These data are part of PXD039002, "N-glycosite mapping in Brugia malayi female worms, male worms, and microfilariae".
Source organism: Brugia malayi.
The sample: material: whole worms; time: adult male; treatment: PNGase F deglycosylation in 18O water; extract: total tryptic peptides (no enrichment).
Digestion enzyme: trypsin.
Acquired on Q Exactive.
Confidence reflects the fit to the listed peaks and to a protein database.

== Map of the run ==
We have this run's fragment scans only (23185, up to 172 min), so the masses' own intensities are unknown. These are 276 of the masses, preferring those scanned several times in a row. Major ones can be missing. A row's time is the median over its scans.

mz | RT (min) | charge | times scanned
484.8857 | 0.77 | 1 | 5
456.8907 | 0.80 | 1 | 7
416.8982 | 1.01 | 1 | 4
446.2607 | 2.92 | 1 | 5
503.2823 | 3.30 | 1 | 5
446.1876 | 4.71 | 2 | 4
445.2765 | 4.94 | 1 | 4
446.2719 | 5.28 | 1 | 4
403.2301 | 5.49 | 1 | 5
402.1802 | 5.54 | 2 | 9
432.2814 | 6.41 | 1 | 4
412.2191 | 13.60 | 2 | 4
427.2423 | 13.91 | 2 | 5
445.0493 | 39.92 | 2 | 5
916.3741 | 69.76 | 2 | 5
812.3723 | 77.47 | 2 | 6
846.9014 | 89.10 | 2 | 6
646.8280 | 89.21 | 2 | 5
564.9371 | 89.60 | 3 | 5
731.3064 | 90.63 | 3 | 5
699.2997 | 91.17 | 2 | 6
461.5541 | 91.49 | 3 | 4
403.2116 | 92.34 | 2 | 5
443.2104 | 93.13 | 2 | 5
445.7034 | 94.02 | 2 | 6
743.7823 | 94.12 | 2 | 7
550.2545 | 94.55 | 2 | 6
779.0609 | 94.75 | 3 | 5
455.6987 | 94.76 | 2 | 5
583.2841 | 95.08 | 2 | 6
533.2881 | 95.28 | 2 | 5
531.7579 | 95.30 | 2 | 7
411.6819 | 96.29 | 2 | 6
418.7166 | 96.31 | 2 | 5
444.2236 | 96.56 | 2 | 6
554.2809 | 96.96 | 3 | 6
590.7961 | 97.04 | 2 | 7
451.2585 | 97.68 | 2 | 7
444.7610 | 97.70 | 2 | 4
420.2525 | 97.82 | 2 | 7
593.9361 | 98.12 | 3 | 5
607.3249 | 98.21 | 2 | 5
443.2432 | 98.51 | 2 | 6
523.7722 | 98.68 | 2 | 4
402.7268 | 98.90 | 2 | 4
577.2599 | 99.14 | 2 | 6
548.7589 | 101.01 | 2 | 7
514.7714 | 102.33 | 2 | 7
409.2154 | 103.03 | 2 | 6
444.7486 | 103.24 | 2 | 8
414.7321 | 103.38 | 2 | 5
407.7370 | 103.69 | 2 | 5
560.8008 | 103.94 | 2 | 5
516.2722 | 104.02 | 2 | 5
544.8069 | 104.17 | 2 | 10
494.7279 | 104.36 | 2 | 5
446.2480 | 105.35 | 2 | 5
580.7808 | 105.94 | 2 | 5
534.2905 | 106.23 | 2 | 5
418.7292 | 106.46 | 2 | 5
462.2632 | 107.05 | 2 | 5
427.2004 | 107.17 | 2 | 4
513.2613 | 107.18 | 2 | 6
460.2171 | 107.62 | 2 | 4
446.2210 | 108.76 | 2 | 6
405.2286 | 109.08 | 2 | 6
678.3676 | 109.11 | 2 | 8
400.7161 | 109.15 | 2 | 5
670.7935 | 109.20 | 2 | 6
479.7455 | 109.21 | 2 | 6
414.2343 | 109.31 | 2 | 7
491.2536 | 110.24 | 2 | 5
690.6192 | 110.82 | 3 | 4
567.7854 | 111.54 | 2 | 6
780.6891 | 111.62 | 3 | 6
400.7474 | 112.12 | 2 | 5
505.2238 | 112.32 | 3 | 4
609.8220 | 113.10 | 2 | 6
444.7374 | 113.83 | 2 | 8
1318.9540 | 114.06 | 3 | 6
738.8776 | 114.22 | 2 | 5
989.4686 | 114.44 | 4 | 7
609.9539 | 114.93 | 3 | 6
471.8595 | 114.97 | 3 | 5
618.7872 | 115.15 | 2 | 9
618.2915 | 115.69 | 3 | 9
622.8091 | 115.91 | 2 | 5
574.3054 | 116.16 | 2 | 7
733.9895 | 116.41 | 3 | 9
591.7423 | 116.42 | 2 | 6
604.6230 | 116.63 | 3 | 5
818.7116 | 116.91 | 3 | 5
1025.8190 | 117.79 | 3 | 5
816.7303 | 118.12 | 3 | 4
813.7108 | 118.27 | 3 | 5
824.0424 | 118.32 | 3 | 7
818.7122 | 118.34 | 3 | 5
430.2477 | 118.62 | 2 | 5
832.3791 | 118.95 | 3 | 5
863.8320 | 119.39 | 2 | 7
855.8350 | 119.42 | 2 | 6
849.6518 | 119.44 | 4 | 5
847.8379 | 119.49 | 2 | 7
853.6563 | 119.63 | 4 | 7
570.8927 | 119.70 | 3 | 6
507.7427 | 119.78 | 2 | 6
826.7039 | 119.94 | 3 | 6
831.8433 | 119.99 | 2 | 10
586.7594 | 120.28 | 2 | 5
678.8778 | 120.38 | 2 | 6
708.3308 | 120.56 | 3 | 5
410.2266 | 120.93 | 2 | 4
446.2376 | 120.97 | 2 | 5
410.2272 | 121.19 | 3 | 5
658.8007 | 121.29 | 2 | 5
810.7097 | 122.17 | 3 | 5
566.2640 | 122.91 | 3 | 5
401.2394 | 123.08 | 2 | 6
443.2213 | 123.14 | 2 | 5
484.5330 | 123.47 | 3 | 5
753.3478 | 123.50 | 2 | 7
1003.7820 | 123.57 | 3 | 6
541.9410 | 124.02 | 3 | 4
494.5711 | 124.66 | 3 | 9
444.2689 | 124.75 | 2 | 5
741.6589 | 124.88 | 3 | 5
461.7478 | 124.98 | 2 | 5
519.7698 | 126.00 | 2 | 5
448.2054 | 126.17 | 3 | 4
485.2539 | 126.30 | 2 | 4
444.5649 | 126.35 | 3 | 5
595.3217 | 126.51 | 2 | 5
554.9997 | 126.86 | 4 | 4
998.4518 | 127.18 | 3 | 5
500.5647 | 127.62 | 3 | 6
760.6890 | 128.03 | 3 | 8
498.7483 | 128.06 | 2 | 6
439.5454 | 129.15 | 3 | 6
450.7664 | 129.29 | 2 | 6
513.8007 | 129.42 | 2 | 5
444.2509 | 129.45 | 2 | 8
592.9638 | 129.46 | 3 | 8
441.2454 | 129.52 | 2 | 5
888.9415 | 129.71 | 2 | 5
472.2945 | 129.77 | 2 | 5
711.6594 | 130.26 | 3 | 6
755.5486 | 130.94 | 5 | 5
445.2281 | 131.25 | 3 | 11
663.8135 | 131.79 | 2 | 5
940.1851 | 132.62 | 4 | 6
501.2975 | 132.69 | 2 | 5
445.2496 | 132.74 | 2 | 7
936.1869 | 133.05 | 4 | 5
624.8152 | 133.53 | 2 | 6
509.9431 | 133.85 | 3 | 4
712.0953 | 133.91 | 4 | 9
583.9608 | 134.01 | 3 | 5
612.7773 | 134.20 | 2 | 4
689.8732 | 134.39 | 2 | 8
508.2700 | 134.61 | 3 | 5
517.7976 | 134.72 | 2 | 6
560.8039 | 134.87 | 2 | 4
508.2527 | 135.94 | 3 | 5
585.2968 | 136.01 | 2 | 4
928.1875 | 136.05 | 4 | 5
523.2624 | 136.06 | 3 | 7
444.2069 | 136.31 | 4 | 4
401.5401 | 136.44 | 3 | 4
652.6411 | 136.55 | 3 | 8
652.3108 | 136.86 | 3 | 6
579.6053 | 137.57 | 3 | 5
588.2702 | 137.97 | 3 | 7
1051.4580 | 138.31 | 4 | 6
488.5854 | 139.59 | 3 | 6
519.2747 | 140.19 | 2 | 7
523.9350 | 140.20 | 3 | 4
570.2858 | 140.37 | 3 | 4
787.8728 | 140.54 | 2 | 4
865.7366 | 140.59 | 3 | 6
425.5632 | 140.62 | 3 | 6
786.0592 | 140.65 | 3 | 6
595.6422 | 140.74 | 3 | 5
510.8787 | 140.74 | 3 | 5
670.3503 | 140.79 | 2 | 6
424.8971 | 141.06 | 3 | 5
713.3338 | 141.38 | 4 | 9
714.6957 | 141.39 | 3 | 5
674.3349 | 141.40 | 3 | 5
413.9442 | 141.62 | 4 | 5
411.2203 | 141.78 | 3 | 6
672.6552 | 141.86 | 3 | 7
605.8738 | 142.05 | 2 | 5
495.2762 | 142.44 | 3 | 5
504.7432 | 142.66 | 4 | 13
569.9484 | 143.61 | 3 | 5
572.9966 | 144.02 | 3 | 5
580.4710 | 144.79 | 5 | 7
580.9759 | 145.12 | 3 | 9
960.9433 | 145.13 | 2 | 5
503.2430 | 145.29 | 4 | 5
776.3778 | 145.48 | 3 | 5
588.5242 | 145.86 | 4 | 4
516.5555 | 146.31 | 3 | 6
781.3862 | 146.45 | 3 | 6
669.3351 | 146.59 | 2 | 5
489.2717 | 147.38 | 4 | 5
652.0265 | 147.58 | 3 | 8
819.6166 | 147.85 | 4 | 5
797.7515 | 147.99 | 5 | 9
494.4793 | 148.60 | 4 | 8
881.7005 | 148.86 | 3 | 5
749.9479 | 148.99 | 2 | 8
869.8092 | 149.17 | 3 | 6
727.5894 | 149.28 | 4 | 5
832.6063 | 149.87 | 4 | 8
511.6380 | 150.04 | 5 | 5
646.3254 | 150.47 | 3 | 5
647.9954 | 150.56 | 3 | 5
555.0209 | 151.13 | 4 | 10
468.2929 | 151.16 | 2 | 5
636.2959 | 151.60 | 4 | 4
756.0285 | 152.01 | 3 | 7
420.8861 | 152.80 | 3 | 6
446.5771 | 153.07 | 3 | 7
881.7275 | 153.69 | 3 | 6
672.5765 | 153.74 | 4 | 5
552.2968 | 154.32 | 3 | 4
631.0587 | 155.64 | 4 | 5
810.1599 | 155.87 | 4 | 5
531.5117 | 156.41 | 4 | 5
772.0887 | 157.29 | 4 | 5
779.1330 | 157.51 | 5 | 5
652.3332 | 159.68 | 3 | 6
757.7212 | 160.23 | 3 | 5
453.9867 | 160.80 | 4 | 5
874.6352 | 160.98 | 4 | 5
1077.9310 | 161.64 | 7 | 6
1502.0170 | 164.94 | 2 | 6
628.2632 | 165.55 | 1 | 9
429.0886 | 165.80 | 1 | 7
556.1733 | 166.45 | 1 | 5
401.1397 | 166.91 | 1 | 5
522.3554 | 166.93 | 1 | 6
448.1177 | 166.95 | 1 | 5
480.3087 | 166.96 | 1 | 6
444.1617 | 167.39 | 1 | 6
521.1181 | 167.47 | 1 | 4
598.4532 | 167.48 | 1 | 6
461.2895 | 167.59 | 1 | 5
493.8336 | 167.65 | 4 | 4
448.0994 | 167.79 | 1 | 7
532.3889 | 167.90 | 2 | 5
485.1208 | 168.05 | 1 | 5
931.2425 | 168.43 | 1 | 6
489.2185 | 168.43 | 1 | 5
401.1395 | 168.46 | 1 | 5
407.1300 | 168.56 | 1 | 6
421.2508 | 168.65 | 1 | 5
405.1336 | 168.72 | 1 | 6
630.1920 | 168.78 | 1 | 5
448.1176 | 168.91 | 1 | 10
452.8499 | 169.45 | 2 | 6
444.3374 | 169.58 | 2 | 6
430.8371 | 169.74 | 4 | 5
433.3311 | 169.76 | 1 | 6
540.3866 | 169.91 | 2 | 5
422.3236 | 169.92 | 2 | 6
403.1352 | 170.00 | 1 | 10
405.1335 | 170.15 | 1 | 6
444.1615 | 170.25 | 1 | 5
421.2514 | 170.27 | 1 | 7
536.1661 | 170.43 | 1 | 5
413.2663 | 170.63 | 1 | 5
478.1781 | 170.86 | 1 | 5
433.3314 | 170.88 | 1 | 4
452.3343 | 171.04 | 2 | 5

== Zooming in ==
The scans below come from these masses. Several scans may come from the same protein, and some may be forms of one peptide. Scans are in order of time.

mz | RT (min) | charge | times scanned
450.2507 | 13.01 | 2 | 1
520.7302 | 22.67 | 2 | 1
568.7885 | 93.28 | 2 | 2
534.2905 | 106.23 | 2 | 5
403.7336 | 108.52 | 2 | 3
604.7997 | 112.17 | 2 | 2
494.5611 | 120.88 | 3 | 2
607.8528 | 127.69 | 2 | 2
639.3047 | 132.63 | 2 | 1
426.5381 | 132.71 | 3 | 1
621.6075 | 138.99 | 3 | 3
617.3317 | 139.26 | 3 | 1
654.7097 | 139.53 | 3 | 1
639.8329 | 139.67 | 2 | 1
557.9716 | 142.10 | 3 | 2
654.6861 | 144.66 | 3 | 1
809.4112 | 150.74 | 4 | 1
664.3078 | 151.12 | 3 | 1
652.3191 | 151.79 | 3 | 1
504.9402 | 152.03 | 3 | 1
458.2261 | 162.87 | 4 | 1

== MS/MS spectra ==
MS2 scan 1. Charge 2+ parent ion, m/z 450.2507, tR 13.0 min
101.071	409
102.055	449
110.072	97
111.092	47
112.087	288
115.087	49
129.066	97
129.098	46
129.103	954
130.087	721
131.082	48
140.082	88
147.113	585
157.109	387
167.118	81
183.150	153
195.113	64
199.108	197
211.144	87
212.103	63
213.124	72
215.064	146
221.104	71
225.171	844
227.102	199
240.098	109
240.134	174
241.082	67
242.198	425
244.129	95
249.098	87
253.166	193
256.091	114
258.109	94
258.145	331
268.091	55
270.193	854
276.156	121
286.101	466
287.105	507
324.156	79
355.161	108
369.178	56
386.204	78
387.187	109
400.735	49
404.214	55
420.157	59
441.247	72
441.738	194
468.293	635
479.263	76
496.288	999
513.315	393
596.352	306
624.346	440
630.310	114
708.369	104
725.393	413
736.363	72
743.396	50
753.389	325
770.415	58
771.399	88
Ion assignments: 147.113 -> y1 +K, 276.156 -> y2 +E, 404.214 -> y3 +Q, 630.310 -> y5 +PE, 743.396 -> y6 +L, 270.193 -> b2 +RL, 496.288 -> b4 +PE, 624.346 -> b5 +Q, 753.389 -> b6 +E, 129.103 -> y1-H2O, 130.087 -> y1-NH3, 258.145 -> y2-H2O, 386.204 -> y3-H2O, 387.187 -> y3-NH3, 253.166 -> b2-NH3, 479.263 -> b4-NH3, 240.134 -> b4-NH3 2+, 736.363 -> b6-NH3, 242.198 -> a2, 468.293 -> a4, 596.352 -> a5, 725.393 -> a6, 441.247 -> precursor-H2O 2+, 441.738 -> precursor-NH3 2+, 183.150 -> internal-LP-CO, 199.108 -> internal-PE-CO, 211.144 -> internal-LP, 227.102 -> internal-PE, 240.098 -> internal-EQ-H2O, 258.109 -> internal-EQ, 355.161 -> internal-PEQ, 101.071 -> imm(Q), 102.055 -> imm(E), 112.087 -> imm(R-NH3)
Top hit: RLPEQEK (0.99)
Source protein: Prion-like-, putative (Bma-ketn-1, A0A4E9FQM8)

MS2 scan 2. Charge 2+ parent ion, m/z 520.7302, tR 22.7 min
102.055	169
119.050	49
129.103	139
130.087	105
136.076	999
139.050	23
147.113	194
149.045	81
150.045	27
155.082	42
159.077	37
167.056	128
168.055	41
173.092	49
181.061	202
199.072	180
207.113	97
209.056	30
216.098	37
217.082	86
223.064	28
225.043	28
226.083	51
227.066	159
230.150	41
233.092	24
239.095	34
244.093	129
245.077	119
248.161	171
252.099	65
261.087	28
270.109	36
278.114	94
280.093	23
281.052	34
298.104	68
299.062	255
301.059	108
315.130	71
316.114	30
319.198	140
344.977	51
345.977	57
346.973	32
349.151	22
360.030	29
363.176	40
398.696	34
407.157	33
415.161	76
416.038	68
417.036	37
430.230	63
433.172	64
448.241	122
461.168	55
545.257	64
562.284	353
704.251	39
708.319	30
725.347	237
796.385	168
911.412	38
Ion assignments: 147.113 -> y1 +K, 248.161 -> y2 +T, 319.198 -> y3 +A, 448.241 -> y4 +E, 562.284 -> y5 +N, 725.347 -> y6 +Y, 363.176 -> y6 2+, 796.385 -> y7 +A, 398.696 -> y7 2+, 911.412 -> y8 +D, 245.077 -> b2 +ED, 316.114 -> b3 +A, 129.103 -> y1-H2O, 130.087 -> y1-NH3, 230.150 -> y2-H2O, 430.230 -> y4-H2O, 545.257 -> y5-NH3, 708.319 -> y6-NH3, 227.066 -> b2-H2O, 298.104 -> b3-H2O, 461.168 -> b4-H2O, 704.251 -> b6-H2O, 102.055 -> a1, 217.082 -> a2, 155.082 -> internal-AT-H2O, 173.092 -> internal-AT, 216.098 -> internal-NE-CO, 226.083 -> internal-NE-H2O, 244.093 -> internal-NE, 278.114 -> internal-YN, 315.130 -> internal-NEA, 349.151 -> internal-AYN, 407.157 -> internal-YNE, 136.076 -> imm(Y)
Top hit: EDAYNEATK (0.99)
Source protein: Prion-like-, putative (Bma-ketn-1, A0A4E9FQM8)

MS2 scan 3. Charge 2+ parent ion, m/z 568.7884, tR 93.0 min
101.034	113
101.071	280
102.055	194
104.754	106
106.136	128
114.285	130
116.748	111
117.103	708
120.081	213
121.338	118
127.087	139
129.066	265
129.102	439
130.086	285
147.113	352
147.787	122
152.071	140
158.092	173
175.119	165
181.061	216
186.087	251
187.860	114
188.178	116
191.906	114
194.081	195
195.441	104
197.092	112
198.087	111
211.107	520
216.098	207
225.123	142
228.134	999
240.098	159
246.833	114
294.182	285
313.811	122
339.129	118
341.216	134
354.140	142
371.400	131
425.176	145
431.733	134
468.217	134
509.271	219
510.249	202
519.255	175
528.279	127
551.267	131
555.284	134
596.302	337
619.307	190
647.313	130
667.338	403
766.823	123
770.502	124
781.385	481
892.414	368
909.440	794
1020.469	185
Ion assignments: 147.113 -> y1 +K, 294.182 -> y2 +F, 509.271 -> y4 +SQ, 596.302 -> y5 +S, 667.338 -> y6 +A, 781.385 -> y7 +N, 909.440 -> y8 +Q, 519.255 -> y9 2+ +Q, 228.134 -> b2 +VQ, 129.102 -> y1-H2O, 130.086 -> y1-NH3, 892.414 -> y8-NH3, 1020.469 -> y9-NH3, 510.249 -> y9-H2O 2+, 211.107 -> b2-NH3, 158.092 -> internal-NA-CO, 186.087 -> internal-NA, 198.087 -> internal-SQ-H2O, 216.098 -> internal-SQ, 101.071 -> imm(Q), 120.081 -> imm(F)
Top hit: VQQNASSQFK (0.99)
Source protein: Prion-like-, putative (Bma-ketn-1, A0A4E9FQM8)

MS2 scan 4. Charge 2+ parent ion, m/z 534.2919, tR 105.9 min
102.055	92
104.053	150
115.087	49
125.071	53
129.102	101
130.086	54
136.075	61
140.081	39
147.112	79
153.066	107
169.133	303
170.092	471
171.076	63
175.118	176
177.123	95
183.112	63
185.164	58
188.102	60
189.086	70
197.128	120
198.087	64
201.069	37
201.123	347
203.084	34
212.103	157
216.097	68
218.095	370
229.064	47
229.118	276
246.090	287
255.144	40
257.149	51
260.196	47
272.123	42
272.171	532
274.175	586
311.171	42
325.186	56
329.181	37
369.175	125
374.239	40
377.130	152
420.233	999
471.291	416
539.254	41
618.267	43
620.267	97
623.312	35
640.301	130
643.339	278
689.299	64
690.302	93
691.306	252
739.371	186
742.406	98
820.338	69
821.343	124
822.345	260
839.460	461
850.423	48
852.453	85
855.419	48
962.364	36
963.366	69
Ion assignments: 147.112 -> y1 +K, 260.196 -> y2 +L, 374.239 -> y3 +N, 471.291 -> y4 +P, 643.339 -> y6 +GD, 742.406 -> y7 +V, 839.460 -> y8 +P, 420.233 -> y8 2+, 229.118 -> b2 +VE, 129.102 -> y1-H2O, 130.086 -> y1-NH3, 201.123 -> a2, 272.123 -> internal-VGD, 325.186 -> internal-PNL, 369.175 -> internal-PVGD, 102.055 -> imm(E)
Top hit: VEPVGDPNLK (0.99)
Source protein: Prion-like-, putative (Bma-ketn-1, A0A4E9FQM8)
Another precursor seems to contribute: NMMAAC(cam)DPR, charge 2, m/z 533.22; its peaks: 175.118 -> y1, 246.090 -> b2, 272.171 -> y2, 377.130 -> b3, 618.267 -> y5, 689.299 -> y6, 820.338 -> y7

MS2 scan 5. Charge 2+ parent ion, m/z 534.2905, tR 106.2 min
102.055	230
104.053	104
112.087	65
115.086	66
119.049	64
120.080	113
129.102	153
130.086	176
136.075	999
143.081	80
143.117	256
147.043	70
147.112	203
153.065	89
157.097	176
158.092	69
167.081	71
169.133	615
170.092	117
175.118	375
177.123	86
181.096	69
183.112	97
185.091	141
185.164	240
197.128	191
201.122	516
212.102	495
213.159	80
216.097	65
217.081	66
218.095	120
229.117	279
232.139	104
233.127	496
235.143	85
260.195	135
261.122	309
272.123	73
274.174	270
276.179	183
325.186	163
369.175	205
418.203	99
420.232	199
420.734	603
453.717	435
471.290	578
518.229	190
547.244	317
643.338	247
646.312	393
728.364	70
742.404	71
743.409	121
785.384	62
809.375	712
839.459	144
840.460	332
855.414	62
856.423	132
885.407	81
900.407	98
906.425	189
Same precursor as scan 4 and at about the same time. Recurring here: scan 4's b2, y1, y2, y4, y6, y7, y8 and y8 2+.
Ion assignments: 147.112 -> y1 +K, 260.195 -> y2 +L, 471.290 -> y4 +PN, 643.338 -> y6 +GD, 742.404 -> y7 +V, 839.459 -> y8 +P, 420.232 -> y8 2+, 229.117 -> b2 +VE, 129.102 -> y1-H2O, 130.086 -> y1-NH3, 201.122 -> a2, 102.055 -> imm(E)
Top hit: VEPVGDPNLK (0.99)
Source protein: Prion-like-, putative (Bma-ketn-1, A0A4E9FQM8)

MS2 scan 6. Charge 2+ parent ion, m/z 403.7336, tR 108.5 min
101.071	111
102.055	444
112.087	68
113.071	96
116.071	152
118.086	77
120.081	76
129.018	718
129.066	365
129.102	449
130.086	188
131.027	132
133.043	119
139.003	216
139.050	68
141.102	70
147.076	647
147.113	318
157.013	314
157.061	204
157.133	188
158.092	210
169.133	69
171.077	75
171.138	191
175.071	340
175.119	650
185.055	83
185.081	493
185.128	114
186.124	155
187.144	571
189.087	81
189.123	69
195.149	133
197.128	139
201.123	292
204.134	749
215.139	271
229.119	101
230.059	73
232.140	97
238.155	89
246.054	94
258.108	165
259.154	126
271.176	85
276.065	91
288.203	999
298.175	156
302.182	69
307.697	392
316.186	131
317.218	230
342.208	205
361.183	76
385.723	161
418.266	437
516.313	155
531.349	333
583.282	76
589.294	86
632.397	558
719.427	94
Ion assignments: 147.113 -> y1 +K, 204.134 -> y2 +G, 317.218 -> y3 +I, 418.266 -> y4 +T, 531.349 -> y5 +L, 632.397 -> y6 +T, 719.427 -> y7 +S, 175.071 -> b2 +SS, 129.102 -> y1-H2O, 130.086 -> y1-NH3, 186.124 -> y2-H2O, 201.123 -> y4-NH3 2+, 307.697 -> y6-H2O 2+, 157.061 -> b2-H2O, 258.108 -> b3-H2O, 147.076 -> a2, 298.175 -> internal-TLT-H2O, 316.186 -> internal-TLT
Top hit: SSTLTIGK (0.99)
Source protein: Prion-like-, putative (Bma-ketn-1, A0A4E9FQM8)

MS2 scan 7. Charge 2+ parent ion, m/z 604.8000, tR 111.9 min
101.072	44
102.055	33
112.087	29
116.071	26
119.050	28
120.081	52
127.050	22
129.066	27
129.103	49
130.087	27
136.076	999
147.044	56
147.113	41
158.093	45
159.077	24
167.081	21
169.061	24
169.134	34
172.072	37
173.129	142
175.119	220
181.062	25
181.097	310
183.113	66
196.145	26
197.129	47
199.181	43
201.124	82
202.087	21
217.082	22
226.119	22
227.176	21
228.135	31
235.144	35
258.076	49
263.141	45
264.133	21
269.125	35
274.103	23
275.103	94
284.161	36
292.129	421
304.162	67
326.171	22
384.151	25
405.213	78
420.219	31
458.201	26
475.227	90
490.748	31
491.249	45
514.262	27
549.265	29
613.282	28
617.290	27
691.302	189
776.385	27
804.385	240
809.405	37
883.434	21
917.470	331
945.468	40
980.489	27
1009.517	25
Ion assignments: 175.119 -> y1 +R, 304.162 -> y2 +E, 475.227 -> y4 +GN, 691.302 -> y6 +SE, 804.385 -> y7 +I, 917.470 -> y8 +I, 292.129 -> b2 +YQ, 405.213 -> b3 +I, 158.093 -> y1-NH3, 458.201 -> y4-NH3, 514.262 -> y9-H2O 2+, 275.103 -> b2-NH3, 264.133 -> a2, 172.072 -> internal-GN, 173.129 -> internal-IS-CO, 183.113 -> internal-IS-H2O, 199.181 -> internal-II-CO, 201.124 -> internal-IS, 217.082 -> internal-SE, 227.176 -> internal-II, 274.103 -> internal-SEG, 101.072 -> imm(Q), 102.055 -> imm(E), 112.087 -> imm(R-NH3), 136.076 -> imm(Y)
Top hit: YQIISEGNER (0.99)
Source protein: Prion-like-, putative (Bma-ketn-1, A0A4E9FQM8)

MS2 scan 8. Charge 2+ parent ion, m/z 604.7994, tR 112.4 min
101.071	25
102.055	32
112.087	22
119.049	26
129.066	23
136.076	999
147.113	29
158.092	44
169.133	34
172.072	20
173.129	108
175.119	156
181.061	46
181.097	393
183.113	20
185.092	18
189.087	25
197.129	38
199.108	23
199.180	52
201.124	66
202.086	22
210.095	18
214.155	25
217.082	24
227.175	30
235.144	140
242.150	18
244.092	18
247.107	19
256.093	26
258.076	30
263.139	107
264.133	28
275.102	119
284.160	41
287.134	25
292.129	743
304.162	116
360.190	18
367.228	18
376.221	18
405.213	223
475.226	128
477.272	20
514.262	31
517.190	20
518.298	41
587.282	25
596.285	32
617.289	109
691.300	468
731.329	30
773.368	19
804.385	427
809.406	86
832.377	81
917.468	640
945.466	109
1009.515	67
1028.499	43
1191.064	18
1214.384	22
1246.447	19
The same precursor as scan 7. Recurring here: scan 7's b2, b3, y1, y2, y4, y6, y7 and y8.
Ion assignments: 175.119 -> y1 +R, 304.162 -> y2 +E, 475.226 -> y4 +GN, 691.300 -> y6 +SE, 804.385 -> y7 +I, 917.468 -> y8 +I, 292.129 -> b2 +YQ, 405.213 -> b3 +I, 518.298 -> b4 +I, 158.092 -> y1-NH3, 287.134 -> y2-NH3, 1028.499 -> y9-NH3, 514.262 -> y9-H2O 2+, 275.102 -> b2-NH3, 264.133 -> a2, 596.285 -> precursor-NH3 2+, 172.072 -> internal-GN, 173.129 -> internal-IS-CO, 183.113 -> internal-IS-H2O, 189.087 -> internal-SE-CO, 199.180 -> internal-II-CO, 201.124 -> internal-IS, 214.155 -> internal-QI-CO, 217.082 -> internal-SE, 227.175 -> internal-II, 242.150 -> internal-QI, 244.092 -> internal-NE, 101.071 -> imm(Q), 102.055 -> imm(E), 112.087 -> imm(R-NH3), 136.076 -> imm(Y)
Top hit: YQIISEGNER (0.99)
Source protein: Prion-like-, putative (Bma-ketn-1, A0A4E9FQM8)

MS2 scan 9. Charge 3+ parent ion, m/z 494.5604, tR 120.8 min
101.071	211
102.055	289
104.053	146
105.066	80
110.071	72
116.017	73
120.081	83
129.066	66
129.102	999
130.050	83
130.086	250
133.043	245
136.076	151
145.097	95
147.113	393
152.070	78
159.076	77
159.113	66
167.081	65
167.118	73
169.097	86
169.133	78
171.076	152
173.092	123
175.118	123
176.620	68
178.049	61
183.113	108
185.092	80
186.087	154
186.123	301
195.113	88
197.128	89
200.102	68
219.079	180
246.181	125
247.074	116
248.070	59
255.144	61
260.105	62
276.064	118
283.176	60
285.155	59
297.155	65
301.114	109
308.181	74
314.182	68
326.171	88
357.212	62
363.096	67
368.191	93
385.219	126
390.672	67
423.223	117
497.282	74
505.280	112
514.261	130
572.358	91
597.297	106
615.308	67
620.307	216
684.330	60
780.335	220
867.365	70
Ion assignments: 147.113 -> y1 +K, 246.181 -> y2 +V, 505.280 -> y4 +MQ, 620.307 -> y5 +D, 780.335 -> y6 +C(cam), 390.672 -> y6 2+, 867.365 -> y7 +S, 186.123 -> b2 +KG, 314.182 -> b3 +Q, 385.219 -> b4 +A, 514.261 -> b5 +E, 615.308 -> b6 +T, 129.102 -> y1-H2O, 130.086 -> y1-NH3, 357.212 -> y3-NH3, 169.097 -> b2-NH3, 297.155 -> b3-NH3, 368.191 -> b4-NH3, 597.297 -> b6-H2O, 684.330 -> b7-H2O, 363.096 -> internal-SC(cam)D, 101.071 -> imm(Q), 102.055 -> imm(E), 104.053 -> imm(M), 133.043 -> imm(C(cam))
Top hit: KGQAETSC(cam)DMQVK (0.99)
Source protein: Prion-like-, putative (Bma-ketn-1, A0A4E9FQM8)

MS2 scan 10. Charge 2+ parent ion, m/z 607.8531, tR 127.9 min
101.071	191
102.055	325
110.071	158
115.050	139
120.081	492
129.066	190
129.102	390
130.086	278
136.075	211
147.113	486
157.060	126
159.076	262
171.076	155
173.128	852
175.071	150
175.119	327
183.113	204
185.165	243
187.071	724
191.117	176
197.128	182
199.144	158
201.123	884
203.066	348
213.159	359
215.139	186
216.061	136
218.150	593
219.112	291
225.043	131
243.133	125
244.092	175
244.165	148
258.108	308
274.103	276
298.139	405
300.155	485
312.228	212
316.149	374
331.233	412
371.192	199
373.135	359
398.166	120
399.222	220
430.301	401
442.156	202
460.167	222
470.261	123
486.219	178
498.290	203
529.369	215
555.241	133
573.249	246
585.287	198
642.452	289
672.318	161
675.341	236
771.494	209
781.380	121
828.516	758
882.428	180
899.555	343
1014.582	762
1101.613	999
Ion assignments: 147.113 -> y1 +K, 218.150 -> y2 +A, 331.233 -> y3 +I, 430.301 -> y4 +V, 529.369 -> y5 +V, 642.452 -> y6 +I, 771.494 -> y7 +E, 828.516 -> y8 +G, 899.555 -> y9 +A, 1014.582 -> y10 +D, 1101.613 -> y11 +S, 201.123 -> b2 +IS, 316.149 -> b3 +D, 573.249 -> b6 +AGE, 129.102 -> y1-H2O, 130.086 -> y1-NH3, 183.113 -> b2-H2O, 298.139 -> b3-H2O, 555.241 -> b6-H2O, 173.128 -> a2, 101.071 -> internal-AG-CO, 129.066 -> internal-AG, 159.076 -> internal-DA-CO, 175.071 -> internal-SD-CO, 185.165 -> internal-IV-CO, 187.071 -> internal-DA, 199.144 -> internal-VV, 203.066 -> internal-SD, 213.159 -> internal-IV, 215.139 -> internal-EI-CO, 243.133 -> internal-EI, 244.092 -> internal-DAG, 258.108 -> internal-AGE, 274.103 -> internal-SDA, 300.155 -> internal-GEI, 312.228 -> internal-IVV, 371.192 -> internal-AGEI, 373.135 -> internal-DAGE, 399.222 -> internal-GEIV, 102.055 -> imm(E)
Top hit: ISDAGEIVVIAK (0.99)
Source protein: Prion-like-, putative (Bma-ketn-1, A0A4E9FQM8)

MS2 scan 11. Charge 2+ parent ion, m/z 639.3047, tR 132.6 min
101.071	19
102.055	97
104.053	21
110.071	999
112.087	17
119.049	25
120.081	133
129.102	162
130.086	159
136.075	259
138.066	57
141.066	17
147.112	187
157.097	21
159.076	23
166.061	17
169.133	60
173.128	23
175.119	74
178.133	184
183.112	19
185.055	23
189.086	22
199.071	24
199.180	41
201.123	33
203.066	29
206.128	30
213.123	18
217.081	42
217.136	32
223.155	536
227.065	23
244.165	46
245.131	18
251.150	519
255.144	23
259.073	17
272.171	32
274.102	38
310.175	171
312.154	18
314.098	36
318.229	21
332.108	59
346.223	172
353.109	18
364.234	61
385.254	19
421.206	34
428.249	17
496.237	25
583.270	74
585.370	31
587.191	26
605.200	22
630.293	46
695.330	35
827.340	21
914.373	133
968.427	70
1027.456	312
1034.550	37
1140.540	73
Ion assignments: 147.112 -> y1 +K, 310.175 -> y2 +Y, 496.237 -> y4 +GE, 583.270 -> y5 +S, 827.340 -> y7 +ED, 914.373 -> y8 +S, 1027.456 -> y9 +I, 1140.540 -> y10 +L, 251.150 -> b2 +HL, 364.234 -> b3 +I, 695.330 -> b6 +SED, 968.427 -> b9 +SGE, 129.102 -> y1-H2O, 130.086 -> y1-NH3, 421.206 -> y3-H2O, 346.223 -> b3-H2O, 223.155 -> a2, 630.293 -> precursor-H2O 2+, 173.128 -> internal-IS-CO, 183.112 -> internal-IS-H2O, 185.055 -> internal-DS-H2O, 189.086 -> internal-SE-CO, 199.071 -> internal-SE-H2O, 201.123 -> internal-IS, 203.066 -> internal-DS, 217.081 -> internal-SE, 274.102 -> internal-SGE, 314.098 -> internal-SED-H2O, 332.108 -> internal-SED, 102.055 -> imm(E), 110.071 -> imm(H), 136.075 -> imm(Y)
Top hit: HLISEDSGEYK (0.99)
Source protein: Prion-like-, putative (Bma-ketn-1, A0A4E9FQM8)

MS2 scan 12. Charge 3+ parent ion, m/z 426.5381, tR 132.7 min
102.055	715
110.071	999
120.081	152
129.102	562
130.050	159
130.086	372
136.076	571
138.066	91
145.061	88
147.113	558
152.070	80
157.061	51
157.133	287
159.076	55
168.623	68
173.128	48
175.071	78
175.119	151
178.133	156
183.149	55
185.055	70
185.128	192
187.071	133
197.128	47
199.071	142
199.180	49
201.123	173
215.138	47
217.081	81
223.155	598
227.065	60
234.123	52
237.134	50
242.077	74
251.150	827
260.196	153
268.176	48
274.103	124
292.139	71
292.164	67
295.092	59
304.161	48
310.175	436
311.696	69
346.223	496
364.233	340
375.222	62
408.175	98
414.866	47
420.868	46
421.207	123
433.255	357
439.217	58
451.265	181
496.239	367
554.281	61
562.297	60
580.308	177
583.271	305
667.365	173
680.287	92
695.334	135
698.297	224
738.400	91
The same neutral mass as scan 11, in a different charge state and at about the same time. Recurring here: that scan's b2, b3, b6, y1, y2, y4 and y5.
Ion assignments: 147.113 -> y1 +K, 310.175 -> y2 +Y, 439.217 -> y3 +E, 496.239 -> y4 +G, 583.271 -> y5 +S, 292.139 -> y5 2+, 698.297 -> y6 +D, 251.150 -> b2 +HL, 364.233 -> b3 +I, 451.265 -> b4 +S, 580.308 -> b5 +E, 695.334 -> b6 +D, 129.102 -> y1-H2O, 130.086 -> y1-NH3, 292.164 -> y2-H2O, 421.207 -> y3-H2O, 680.287 -> y6-H2O, 346.223 -> b3-H2O, 433.255 -> b4-H2O, 562.297 -> b5-H2O, 223.155 -> a2, 145.061 -> internal-SG, 159.076 -> internal-GE-CO, 173.128 -> internal-IS-CO, 187.071 -> internal-GE, 199.071 -> internal-SE-H2O, 201.123 -> internal-IS, 217.081 -> internal-SE, 274.103 -> internal-SGE, 102.055 -> imm(E), 110.071 -> imm(H), 136.076 -> imm(Y)
Top hit: HLISEDSGEYK (0.99)
Source protein: Prion-like-, putative (Bma-ketn-1, A0A4E9FQM8)

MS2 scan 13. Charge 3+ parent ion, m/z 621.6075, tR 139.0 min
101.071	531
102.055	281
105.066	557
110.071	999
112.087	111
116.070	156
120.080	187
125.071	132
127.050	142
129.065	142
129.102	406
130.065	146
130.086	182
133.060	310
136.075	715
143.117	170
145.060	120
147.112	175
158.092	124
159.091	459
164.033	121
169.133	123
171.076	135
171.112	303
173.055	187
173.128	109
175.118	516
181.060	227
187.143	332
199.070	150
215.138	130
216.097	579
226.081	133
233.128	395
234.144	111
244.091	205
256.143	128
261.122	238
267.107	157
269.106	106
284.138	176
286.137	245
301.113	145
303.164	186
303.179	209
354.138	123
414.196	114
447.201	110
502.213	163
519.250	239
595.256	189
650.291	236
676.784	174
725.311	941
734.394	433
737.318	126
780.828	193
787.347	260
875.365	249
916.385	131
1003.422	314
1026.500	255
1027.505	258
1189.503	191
Ion assignments: 175.118 -> y1 +R, 303.179 -> y2 +Q, 519.250 -> y4 +SE, 650.291 -> y5 +M, 787.347 -> y6 +H, 916.385 -> y7 +E, 1003.422 -> y8 +S, 502.213 -> y8 2+, 1189.503 -> y9 +W, 595.256 -> y9 2+, 676.784 -> y10 2+ +Y, 725.311 -> y11 2+ +P, 875.365 -> y14 2+ +GDQ, 171.112 -> b2 +LG, 286.137 -> b3 +D, 414.196 -> b4 +Q, 780.828 -> b13 2+, 158.092 -> y1-NH3, 143.117 -> a2, 145.060 -> internal-GD-CO, 173.055 -> internal-GD, 216.097 -> internal-DQ-CO, 233.128 -> internal-PY-CO, 244.091 -> internal-DQ, 261.122 -> internal-PY, 267.107 -> internal-EH, 269.106 -> internal-HM, 301.113 -> internal-GDQ, 354.138 -> internal-SEH, 447.201 -> internal-PYW, 101.071 -> imm(Q), 102.055 -> imm(E), 110.071 -> imm(H), 112.087 -> imm(R-NH3), 136.075 -> imm(Y), 159.091 -> imm(W)
Top hit: LGDQPYWSEHMSEQR (0.99)
Source protein: Prion-like-, putative (Bma-ketn-1, A0A4E9FQM8)

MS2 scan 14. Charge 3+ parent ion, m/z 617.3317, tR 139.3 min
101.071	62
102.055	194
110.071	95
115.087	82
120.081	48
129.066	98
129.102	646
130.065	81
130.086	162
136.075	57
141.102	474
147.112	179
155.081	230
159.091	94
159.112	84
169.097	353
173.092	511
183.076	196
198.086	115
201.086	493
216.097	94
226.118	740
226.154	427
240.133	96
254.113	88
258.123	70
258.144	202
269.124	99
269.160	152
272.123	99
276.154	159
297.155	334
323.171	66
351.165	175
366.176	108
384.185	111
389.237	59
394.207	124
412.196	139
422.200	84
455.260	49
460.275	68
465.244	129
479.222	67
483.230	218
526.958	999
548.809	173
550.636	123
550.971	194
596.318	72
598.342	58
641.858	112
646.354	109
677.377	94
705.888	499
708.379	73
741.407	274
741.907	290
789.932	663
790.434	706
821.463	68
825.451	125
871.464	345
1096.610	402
Ion assignments: 147.112 -> y1 +K, 276.154 -> y2 +E, 389.237 -> y3 +I, 460.275 -> y4 +A, 646.354 -> y5 +W, 871.464 -> y7 +PQ, 1096.610 -> y9 +PK, 548.809 -> y9 2+, 598.342 -> y10 2+ +V, 641.858 -> y11 2+ +S, 677.377 -> y12 2+ +A, 705.888 -> y13 2+ +G, 741.407 -> y14 2+ +A, 789.932 -> y15 2+ +P, 526.958 -> y15 3+, 825.451 -> y16 2+ +A, 550.636 -> y16 3+, 201.086 -> b2 +EA, 272.123 -> b3 +A, 129.102 -> y1-H2O, 130.086 -> y1-NH3, 258.144 -> y2-H2O, 183.076 -> b2-H2O, 254.113 -> b3-H2O, 351.165 -> b4-H2O, 422.200 -> b5-H2O, 479.222 -> b6-H2O, 102.055 -> a1, 173.092 -> a2, 129.066 -> internal-AG, 141.102 -> internal-AP-CO, 169.097 -> internal-AP, 198.086 -> internal-GAS-H2O, 216.097 -> internal-GAS, 226.118 -> internal-PQ, 226.154 -> internal-PK, 240.133 -> internal-AAP, 258.123 -> internal-WA, 297.155 -> internal-APAG, 384.185 -> internal-PAGAS, 412.196 -> internal-PQW, 483.230 -> internal-PQWA, 596.318 -> internal-PQWAI, 708.379 -> internal-PKPQWA, 101.071 -> imm(Q), 159.091 -> imm(W), 550.971 -> y16 3+ iso1, 741.907 -> y14 2+ iso1, 790.434 -> y15 2+ iso1
Top hit: EAAPAGASVPKPQWAIEK (0.99)
Source protein: Prion-like-, putative (Bma-ketn-1, A0A4E9FQM8)

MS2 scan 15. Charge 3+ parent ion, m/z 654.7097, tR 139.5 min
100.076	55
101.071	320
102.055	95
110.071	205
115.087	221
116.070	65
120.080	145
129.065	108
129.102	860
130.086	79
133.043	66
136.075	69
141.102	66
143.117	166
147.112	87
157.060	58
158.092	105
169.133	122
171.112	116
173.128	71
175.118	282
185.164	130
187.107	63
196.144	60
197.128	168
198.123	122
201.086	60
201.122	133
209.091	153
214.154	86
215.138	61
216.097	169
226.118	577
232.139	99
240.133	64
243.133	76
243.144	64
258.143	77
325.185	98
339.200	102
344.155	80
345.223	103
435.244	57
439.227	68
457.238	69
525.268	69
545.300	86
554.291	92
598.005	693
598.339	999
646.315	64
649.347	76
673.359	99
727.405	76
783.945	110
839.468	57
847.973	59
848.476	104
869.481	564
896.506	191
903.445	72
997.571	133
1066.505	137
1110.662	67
Ion assignments: 175.118 -> y1 +R, 232.139 -> y2 +G, 345.223 -> y3 +I, 545.300 -> y5 +AE, 673.359 -> y6 +Q, 869.481 -> y8 +PV, 435.244 -> y8 2+, 997.571 -> y9 +K, 1110.662 -> y10 +L, 727.405 -> y13 2+ +SQQ, 783.945 -> y14 2+ +I, 847.973 -> y15 2+ +Q, 896.506 -> y16 2+ +P, 598.005 -> y16 3+, 171.112 -> b2 +VA, 158.092 -> y1-NH3, 457.238 -> y4-NH3, 839.468 -> y15-NH3 2+, 143.117 -> a2, 325.185 -> internal-PVQ, 339.200 -> internal-PQI, 344.155 -> internal-SQQ, 525.268 -> internal-PVQAE, 554.291 -> internal-PQISQ, 101.071 -> imm(Q), 102.055 -> imm(E), 598.339 -> y16 3+ iso1, 848.476 -> y15 2+ iso1
Top hit: VAPQISQQLKPVQAEIGR (0.99)
Source protein: Prion-like-, putative (Bma-ketn-1, A0A4E9FQM8)

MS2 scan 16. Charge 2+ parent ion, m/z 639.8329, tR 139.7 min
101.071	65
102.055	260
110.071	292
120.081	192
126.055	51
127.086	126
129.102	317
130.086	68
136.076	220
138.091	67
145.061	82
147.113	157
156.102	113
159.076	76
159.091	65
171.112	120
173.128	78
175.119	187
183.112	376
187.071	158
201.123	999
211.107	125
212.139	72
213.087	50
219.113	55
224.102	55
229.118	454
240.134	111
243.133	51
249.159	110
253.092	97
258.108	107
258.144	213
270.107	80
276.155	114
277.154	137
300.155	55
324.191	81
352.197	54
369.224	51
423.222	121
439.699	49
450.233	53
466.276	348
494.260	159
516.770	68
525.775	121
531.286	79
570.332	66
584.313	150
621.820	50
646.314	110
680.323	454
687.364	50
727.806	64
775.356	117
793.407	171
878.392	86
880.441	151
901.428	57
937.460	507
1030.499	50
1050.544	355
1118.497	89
Ion assignments: 147.113 -> y1 +K, 276.155 -> y2 +E, 423.222 -> y3 +F, 494.260 -> y4 +A, 680.323 -> y6 +GE, 793.407 -> y7 +L, 880.441 -> y8 +S, 937.460 -> y9 +G, 1050.544 -> y10 +L, 525.775 -> y10 2+, 229.118 -> b2 +EV, 129.102 -> y1-H2O, 130.086 -> y1-NH3, 258.144 -> y2-H2O, 516.770 -> y10-H2O 2+, 211.107 -> b2-H2O, 324.191 -> b3-H2O, 102.055 -> a1, 201.123 -> a2, 145.061 -> internal-GS, 159.076 -> internal-GE-CO, 171.112 -> internal-LG, 187.071 -> internal-GE, 219.113 -> internal-AF, 258.108 -> internal-GEA, 300.155 -> internal-LGE, 120.081 -> imm(F)
Top hit: EVLGSLGEAFEK (0.99)
Source protein: Prion-like-, putative (Bma-ketn-1, A0A4E9FQM8)

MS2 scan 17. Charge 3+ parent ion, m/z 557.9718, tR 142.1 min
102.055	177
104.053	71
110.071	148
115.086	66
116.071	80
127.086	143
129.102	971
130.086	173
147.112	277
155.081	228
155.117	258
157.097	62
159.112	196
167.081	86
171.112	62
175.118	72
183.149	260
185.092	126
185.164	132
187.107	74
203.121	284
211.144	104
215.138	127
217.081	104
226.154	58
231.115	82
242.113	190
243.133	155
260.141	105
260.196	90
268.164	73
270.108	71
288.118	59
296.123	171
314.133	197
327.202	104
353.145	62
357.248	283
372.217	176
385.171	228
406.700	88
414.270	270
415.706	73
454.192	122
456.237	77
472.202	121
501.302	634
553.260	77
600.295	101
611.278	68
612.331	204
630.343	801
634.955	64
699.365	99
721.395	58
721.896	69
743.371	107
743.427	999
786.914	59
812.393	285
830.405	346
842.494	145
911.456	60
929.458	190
Ion assignments: 147.112 -> y1 +K, 260.196 -> y2 +L, 357.248 -> y3 +P, 414.270 -> y4 +G, 501.302 -> y5 +S, 630.343 -> y6 +E, 743.427 -> y7 +I, 372.217 -> y7 2+, 842.494 -> y8 +V, 721.395 -> y14 2+, 786.914 -> y15 2+ +M, 231.115 -> b2 +VM, 743.371 -> b7, 830.405 -> b8 +S, 415.706 -> b8 2+, 129.102 -> y1-H2O, 130.086 -> y1-NH3, 612.331 -> y6-H2O, 812.393 -> b8-H2O, 406.700 -> b8-H2O 2+, 911.456 -> b9-H2O, 456.237 -> b9-H2O 2+, 203.121 -> a2, 127.086 -> internal-GP-CO, 155.081 -> internal-GP, 157.097 -> internal-PS-CO, 159.112 -> internal-SV-CO, 167.081 -> internal-PS-H2O, 183.149 -> internal-PL-CO, 185.092 -> internal-PS, 187.107 -> internal-SV, 211.144 -> internal-PL, 215.138 -> internal-IE-CO, 217.081 -> internal-SE, 226.154 -> internal-KP, 242.113 -> internal-SGP, 243.133 -> internal-IE, 260.141 -> internal-MK, 268.164 -> internal-GPL, 270.108 -> internal-SEA-H2O, 288.118 -> internal-SEA, 296.123 -> internal-PSE-H2O, 314.133 -> internal-PSE, 385.171 -> internal-PSEA, 472.202 -> internal-PSEAS, 102.055 -> imm(E), 104.053 -> imm(M), 721.896 -> y14 2+ iso1
Top hit: VMKPSEASVIESGPLK (0.99)
Source protein: Prion-like-, putative (Bma-ketn-1, A0A4E9FQM8)

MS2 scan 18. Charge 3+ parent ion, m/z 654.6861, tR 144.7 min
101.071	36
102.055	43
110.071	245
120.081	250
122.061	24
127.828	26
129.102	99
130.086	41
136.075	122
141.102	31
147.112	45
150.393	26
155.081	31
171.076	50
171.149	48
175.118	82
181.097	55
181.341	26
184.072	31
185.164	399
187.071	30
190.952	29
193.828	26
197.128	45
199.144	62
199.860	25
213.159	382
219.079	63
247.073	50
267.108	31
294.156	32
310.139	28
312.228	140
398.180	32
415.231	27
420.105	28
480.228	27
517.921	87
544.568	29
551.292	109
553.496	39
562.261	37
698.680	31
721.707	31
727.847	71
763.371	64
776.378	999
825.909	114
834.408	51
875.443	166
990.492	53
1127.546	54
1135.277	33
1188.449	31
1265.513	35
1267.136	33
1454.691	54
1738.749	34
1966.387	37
Ion assignments: 175.118 -> y1 +R, 551.292 -> y4 +FTQ, 763.371 -> y6 +PD, 834.408 -> y7 +A, 990.492 -> y9 +GV, 1127.546 -> y10 +H, 1454.691 -> y13 +PTE, 727.847 -> y13 2+, 776.378 -> y14 2+ +P, 825.909 -> y15 2+ +V, 875.443 -> y16 2+ +V, 213.159 -> b2 +LV, 312.228 -> b3 +V, 185.164 -> a2, 171.149 -> internal-VV-CO, 197.128 -> internal-VP, 199.144 -> internal-VV, 267.108 -> internal-EH, 294.156 -> internal-HGV, 562.261 -> internal-PPTEH, 101.071 -> imm(Q), 102.055 -> imm(E), 110.071 -> imm(H), 120.081 -> imm(F)
Top hit: LVVVPPTEHGVAPDFTQR (0.99)
Source protein: Prion-like-, putative (Bma-ketn-1, A0A4E9FQM8)

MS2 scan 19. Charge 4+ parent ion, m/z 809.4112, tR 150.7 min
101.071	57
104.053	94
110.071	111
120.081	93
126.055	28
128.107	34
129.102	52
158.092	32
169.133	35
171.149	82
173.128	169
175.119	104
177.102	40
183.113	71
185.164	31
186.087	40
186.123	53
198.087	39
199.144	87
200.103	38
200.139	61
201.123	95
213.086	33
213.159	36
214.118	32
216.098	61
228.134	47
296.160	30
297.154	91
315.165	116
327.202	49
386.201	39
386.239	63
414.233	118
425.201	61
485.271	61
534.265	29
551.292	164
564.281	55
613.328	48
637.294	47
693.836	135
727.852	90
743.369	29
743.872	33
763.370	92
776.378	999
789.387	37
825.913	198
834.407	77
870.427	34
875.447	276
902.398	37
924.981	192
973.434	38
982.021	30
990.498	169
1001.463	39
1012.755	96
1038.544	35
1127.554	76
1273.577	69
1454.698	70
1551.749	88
Compared with scan 18, the neutral mass is about 1272.58 Da heavier. The peaks in common include that scan's y7, y9, y10, y13, y13 2+, y14 2+, y15 2+ and y16 2+.
Ion assignments: 175.119 -> y1 +R, 551.292 -> y4 +FTQ, 763.370 -> y6 +PD, 834.407 -> y7 +A, 990.498 -> y9 +GV, 1127.554 -> y10 +H, 564.281 -> y10 2+, 1454.698 -> y13 +PTE, 727.852 -> y13 2+, 1551.749 -> y14 +P, 776.378 -> y14 2+, 825.913 -> y15 2+ +V, 875.447 -> y16 2+ +V, 924.981 -> y17 2+ +V, 1038.544 -> y19 2+ +NL, 201.123 -> b2 +VT, 315.165 -> b3 +N, 414.233 -> b4 +V, 485.271 -> b5 +A, 613.328 -> b7 +GA, 870.427 -> b9 +QE, 1273.577 -> b13, 158.092 -> y1-NH3, 534.265 -> y4-NH3, 183.113 -> b2-H2O, 297.154 -> b3-H2O, 173.128 -> a2, 386.239 -> a4, 171.149 -> internal-VV-CO, 185.164 -> internal-LV-CO, 186.087 -> internal-AN, 186.123 -> internal-NV-CO, 198.087 -> internal-TN-H2O, 199.144 -> internal-VV, 200.103 -> internal-AQ, 200.139 -> internal-NL-CO, 213.086 -> internal-PD, 213.159 -> internal-LV, 214.118 -> internal-NV, 216.098 -> internal-TN, 228.134 -> internal-NL, 296.160 -> internal-PPT, 327.202 -> internal-NLV, 386.201 -> internal-TNVA, 425.201 -> internal-PPTE, 101.071 -> imm(Q), 104.053 -> imm(M), 110.071 -> imm(H), 120.081 -> imm(F)
Top hit: VTNVAGAQESMANLVVVPPTEHGVAPDFTQR (0.99)
Source protein: Prion-like-, putative (Bma-ketn-1, A0A4E9FQM8)

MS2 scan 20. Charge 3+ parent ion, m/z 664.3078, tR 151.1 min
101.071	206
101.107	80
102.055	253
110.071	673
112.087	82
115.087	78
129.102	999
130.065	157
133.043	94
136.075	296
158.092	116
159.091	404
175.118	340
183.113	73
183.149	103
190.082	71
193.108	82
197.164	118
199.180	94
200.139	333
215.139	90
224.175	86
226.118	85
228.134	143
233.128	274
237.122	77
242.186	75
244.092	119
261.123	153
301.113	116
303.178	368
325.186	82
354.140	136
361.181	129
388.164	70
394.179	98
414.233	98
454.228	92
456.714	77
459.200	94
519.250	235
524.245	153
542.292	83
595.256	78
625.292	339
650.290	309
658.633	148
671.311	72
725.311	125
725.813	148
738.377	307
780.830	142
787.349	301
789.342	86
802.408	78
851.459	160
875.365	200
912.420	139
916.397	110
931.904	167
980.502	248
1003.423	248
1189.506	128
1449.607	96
Compared with scan 13, the neutral mass is about 128.10 Da heavier. Shared peaks include that scan's y5, y6, y7, y8, y9, y9 2+, y11 2+ and y14 2+. Moved by the same mass: that scan's b3 to 414.233 (b4 here), b4 to 542.292 (b5 here).
Ion assignments: 175.118 -> y1 +R, 303.178 -> y2 +Q, 519.250 -> y4 +SE, 650.290 -> y5 +M, 787.349 -> y6 +H, 394.179 -> y6 2+, 916.397 -> y7 +E, 1003.423 -> y8 +S, 1189.506 -> y9 +W, 595.256 -> y9 2+, 1449.607 -> y11 +PY, 725.311 -> y11 2+, 789.342 -> y12 2+ +Q, 875.365 -> y14 2+ +GD, 931.904 -> y15 2+ +L, 242.186 -> b2 +KL, 414.233 -> b4 +GD, 542.292 -> b5 +Q, 802.408 -> b7 +PY, 671.311 -> b11 2+, 158.092 -> y1-NH3, 780.830 -> y12-NH3 2+, 224.175 -> b2-H2O, 101.107 -> a1, 658.633 -> precursor-NH3 3+, 226.118 -> internal-QP, 233.128 -> internal-PY-CO, 244.092 -> internal-DQ, 261.123 -> internal-PY, 301.113 -> internal-GDQ, 354.140 -> internal-SEH, 101.071 -> imm(Q), 102.055 -> imm(E), 110.071 -> imm(H), 112.087 -> imm(R-NH3), 136.075 -> imm(Y), 159.091 -> imm(W), 725.813 -> y11 2+ iso1
Top hit: KLGDQPYWSEHMSEQR (0.99)
Source protein: Prion-like-, putative (Bma-ketn-1, A0A4E9FQM8)

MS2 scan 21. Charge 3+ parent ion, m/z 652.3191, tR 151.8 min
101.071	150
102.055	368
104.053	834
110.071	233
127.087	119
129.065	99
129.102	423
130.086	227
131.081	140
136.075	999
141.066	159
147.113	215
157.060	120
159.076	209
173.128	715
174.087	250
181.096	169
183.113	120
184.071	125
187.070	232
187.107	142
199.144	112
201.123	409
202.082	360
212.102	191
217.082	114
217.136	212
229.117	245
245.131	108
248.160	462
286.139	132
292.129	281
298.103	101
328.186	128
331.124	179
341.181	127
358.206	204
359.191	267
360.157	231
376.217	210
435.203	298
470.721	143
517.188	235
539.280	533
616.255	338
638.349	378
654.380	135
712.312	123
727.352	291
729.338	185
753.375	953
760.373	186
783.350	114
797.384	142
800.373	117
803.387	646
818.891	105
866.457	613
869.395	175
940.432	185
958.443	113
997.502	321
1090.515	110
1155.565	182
Ion assignments: 147.113 -> y1 +K, 248.160 -> y2 +T, 376.217 -> y3 +Q, 539.280 -> y4 +Y, 638.349 -> y5 +V, 753.375 -> y6 +D, 866.457 -> y7 +L, 997.502 -> y8 +M, 1155.565 -> y10 +SA, 202.082 -> b2 +NS, 331.124 -> b3 +E, 517.188 -> b5 +GE, 616.255 -> b6 +V, 729.338 -> b7 +L, 800.373 -> b8 +A, 958.443 -> b10 +SA, 129.102 -> y1-H2O, 130.086 -> y1-NH3, 358.206 -> y3-H2O, 359.191 -> y3-NH3, 184.071 -> b2-H2O, 712.312 -> b7-NH3, 783.350 -> b8-NH3, 869.395 -> b9-H2O, 940.432 -> b10-H2O, 174.087 -> a2, 131.081 -> internal-AS-CO, 141.066 -> internal-AS-H2O, 159.076 -> internal-AS, 187.070 -> internal-EG, 201.123 -> internal-EV-CO, 217.082 -> internal-SE, 217.136 -> internal-ML-CO, 229.117 -> internal-EV, 245.131 -> internal-ML, 286.139 -> internal-GEV, 292.129 -> internal-YQ, 328.186 -> internal-LDV, 360.157 -> internal-MLD, 101.071 -> imm(Q), 102.055 -> imm(E), 104.053 -> imm(M), 136.075 -> imm(Y)
Top hit: NSEGEVLASAMLDVYQTK (0.99)
Source protein: Prion-like-, putative (Bma-ketn-1, A0A4E9FQM8)

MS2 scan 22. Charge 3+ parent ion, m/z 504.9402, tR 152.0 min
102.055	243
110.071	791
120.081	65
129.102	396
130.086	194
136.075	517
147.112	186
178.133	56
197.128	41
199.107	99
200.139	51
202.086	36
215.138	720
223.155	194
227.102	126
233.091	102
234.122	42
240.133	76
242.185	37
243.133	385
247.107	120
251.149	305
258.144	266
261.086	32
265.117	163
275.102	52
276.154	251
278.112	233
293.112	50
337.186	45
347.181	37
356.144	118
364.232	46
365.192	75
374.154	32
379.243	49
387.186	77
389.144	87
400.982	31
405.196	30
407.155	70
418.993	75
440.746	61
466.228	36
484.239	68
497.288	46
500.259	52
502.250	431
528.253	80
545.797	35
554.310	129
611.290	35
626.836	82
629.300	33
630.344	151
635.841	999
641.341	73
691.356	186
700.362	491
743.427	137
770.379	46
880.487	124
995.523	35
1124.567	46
Ion assignments: 147.112 -> y1 +K, 276.154 -> y2 +E, 405.196 -> y3 +E, 502.250 -> y4 +P, 630.344 -> y5 +K, 743.427 -> y6 +L, 880.487 -> y7 +H, 440.746 -> y7 2+, 497.288 -> y8 2+ +L, 554.310 -> y9 2+ +N, 635.841 -> y10 2+ +Y, 700.362 -> y11 2+ +E, 243.133 -> b2 +LE, 770.379 -> b6, 129.102 -> y1-H2O, 130.086 -> y1-NH3, 258.144 -> y2-H2O, 387.186 -> y3-H2O, 484.239 -> y4-H2O, 626.836 -> y10-H2O 2+, 691.356 -> y11-H2O 2+, 215.138 -> a2, 199.107 -> internal-PE-CO, 223.155 -> internal-LH-CO, 227.102 -> internal-PE, 242.185 -> internal-LK, 251.149 -> internal-LH, 265.117 -> internal-EY-CO, 275.102 -> internal-EY-H2O, 278.112 -> internal-YN, 293.112 -> internal-EY, 356.144 -> internal-PEE, 364.232 -> internal-LHL, 365.192 -> internal-NLH, 379.243 -> internal-HLK, 389.144 -> internal-EYN-H2O, 407.155 -> internal-EYN, 528.253 -> internal-YNLH, 102.055 -> imm(E), 110.071 -> imm(H), 136.075 -> imm(Y)
Top hit: LEYNLHLKPEEK (0.99)
Source protein: Prion-like-, putative (Bma-ketn-1, A0A4E9FQM8)

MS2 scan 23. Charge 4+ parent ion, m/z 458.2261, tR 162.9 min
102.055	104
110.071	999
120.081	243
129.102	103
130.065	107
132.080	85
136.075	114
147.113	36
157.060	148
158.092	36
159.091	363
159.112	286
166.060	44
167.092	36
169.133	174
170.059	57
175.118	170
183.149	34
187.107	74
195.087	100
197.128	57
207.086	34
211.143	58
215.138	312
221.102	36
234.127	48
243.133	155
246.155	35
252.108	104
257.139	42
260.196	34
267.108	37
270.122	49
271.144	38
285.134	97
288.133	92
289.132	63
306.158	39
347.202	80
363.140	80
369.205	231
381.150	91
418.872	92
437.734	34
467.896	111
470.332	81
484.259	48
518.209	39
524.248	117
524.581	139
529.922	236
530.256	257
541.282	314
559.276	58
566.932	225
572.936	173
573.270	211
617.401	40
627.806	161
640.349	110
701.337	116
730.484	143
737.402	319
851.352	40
Ion assignments: 175.118 -> y1 +R, 246.155 -> y2 +A, 347.202 -> y3 +T, 484.259 -> y4 +H, 541.282 -> y5 +G, 271.144 -> y5 2+, 640.349 -> y6 +V, 737.402 -> y7 +P, 369.205 -> y7 2+, 437.734 -> y8 2+ +H, 559.276 -> y10 2+ +NE, 627.806 -> y11 2+ +H, 418.872 -> y11 3+, 701.337 -> y12 2+ +F, 467.896 -> y12 3+, 529.922 -> y13 3+ +W, 572.936 -> y14 3+ +E, 243.133 -> b2 +IE, 158.092 -> y1-NH3, 215.138 -> a2, 167.092 -> internal-GH-CO, 169.133 -> internal-PV-CO, 195.087 -> internal-GH, 197.128 -> internal-PV, 252.108 -> internal-HN, 257.139 -> internal-FH-CO, 267.108 -> internal-EH, 285.134 -> internal-FH, 363.140 -> internal-HNE-H2O, 381.150 -> internal-HNE, 518.209 -> internal-HNEH, 102.055 -> imm(E), 110.071 -> imm(H), 120.081 -> imm(F), 159.091 -> imm(W), 530.256 -> y13 3+ iso1, 573.270 -> y14 3+ iso1
Top hit: IEWFHNEHPVGHTAR (0.99)
Source protein: Prion-like-, putative (Bma-ketn-1, A0A4E9FQM8)

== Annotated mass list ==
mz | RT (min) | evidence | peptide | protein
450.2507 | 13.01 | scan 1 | RLPEQEK | Bma-ketn-1
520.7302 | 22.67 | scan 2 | EDAYNEATK | Bma-ketn-1
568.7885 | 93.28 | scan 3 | VQQNASSQFK | Bma-ketn-1
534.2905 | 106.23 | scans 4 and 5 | VEPVGDPNLK | Bma-ketn-1
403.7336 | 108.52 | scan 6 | SSTLTIGK | Bma-ketn-1
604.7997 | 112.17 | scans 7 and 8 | YQIISEGNER | Bma-ketn-1
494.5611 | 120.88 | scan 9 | KGQAETSC(cam)DMQVK | Bma-ketn-1
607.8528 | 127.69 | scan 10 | ISDAGEIVVIAK | Bma-ketn-1
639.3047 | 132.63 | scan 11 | HLISEDSGEYK | Bma-ketn-1
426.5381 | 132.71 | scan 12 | HLISEDSGEYK | Bma-ketn-1
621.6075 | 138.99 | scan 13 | LGDQPYWSEHMSEQR | Bma-ketn-1
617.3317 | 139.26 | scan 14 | EAAPAGASVPKPQWAIEK | Bma-ketn-1
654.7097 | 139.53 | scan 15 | VAPQISQQLKPVQAEIGR | Bma-ketn-1
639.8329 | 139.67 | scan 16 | EVLGSLGEAFEK | Bma-ketn-1
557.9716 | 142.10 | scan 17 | VMKPSEASVIESGPLK | Bma-ketn-1
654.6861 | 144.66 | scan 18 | LVVVPPTEHGVAPDFTQR | Bma-ketn-1
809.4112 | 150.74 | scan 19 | VTNVAGAQESMANLVVVPPTEHGVAPDFTQR | Bma-ketn-1
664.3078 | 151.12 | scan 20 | KLGDQPYWSEHMSEQR | Bma-ketn-1
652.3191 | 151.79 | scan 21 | NSEGEVLASAMLDVYQTK | Bma-ketn-1
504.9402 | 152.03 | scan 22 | LEYNLHLKPEEK | Bma-ketn-1
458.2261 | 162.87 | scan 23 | IEWFHNEHPVGHTAR | Bma-ketn-1

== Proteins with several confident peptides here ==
- Scans 1, 2, 3, 4, 5, 6, 7, 8, 9, 10, 11, 12, 13, 14, 15, 16, 17, 18, 19, 20, 21, 22 and 23: 20 peptides of Prion-like-, putative (Bma-ketn-1, A0A4E9FQM8). These scans cover residues 3370-3381, 3550-3574, 3607-3619, 3726-3736, 3893-3901, 4018-4033, 4102-4131, 4159-4170, 4262-4279, 4290-4296, 4365-4380, 4465-4482, 4521-4528, 4541-4571, 4577-4586 and 4612-4621 of its 4897 residues.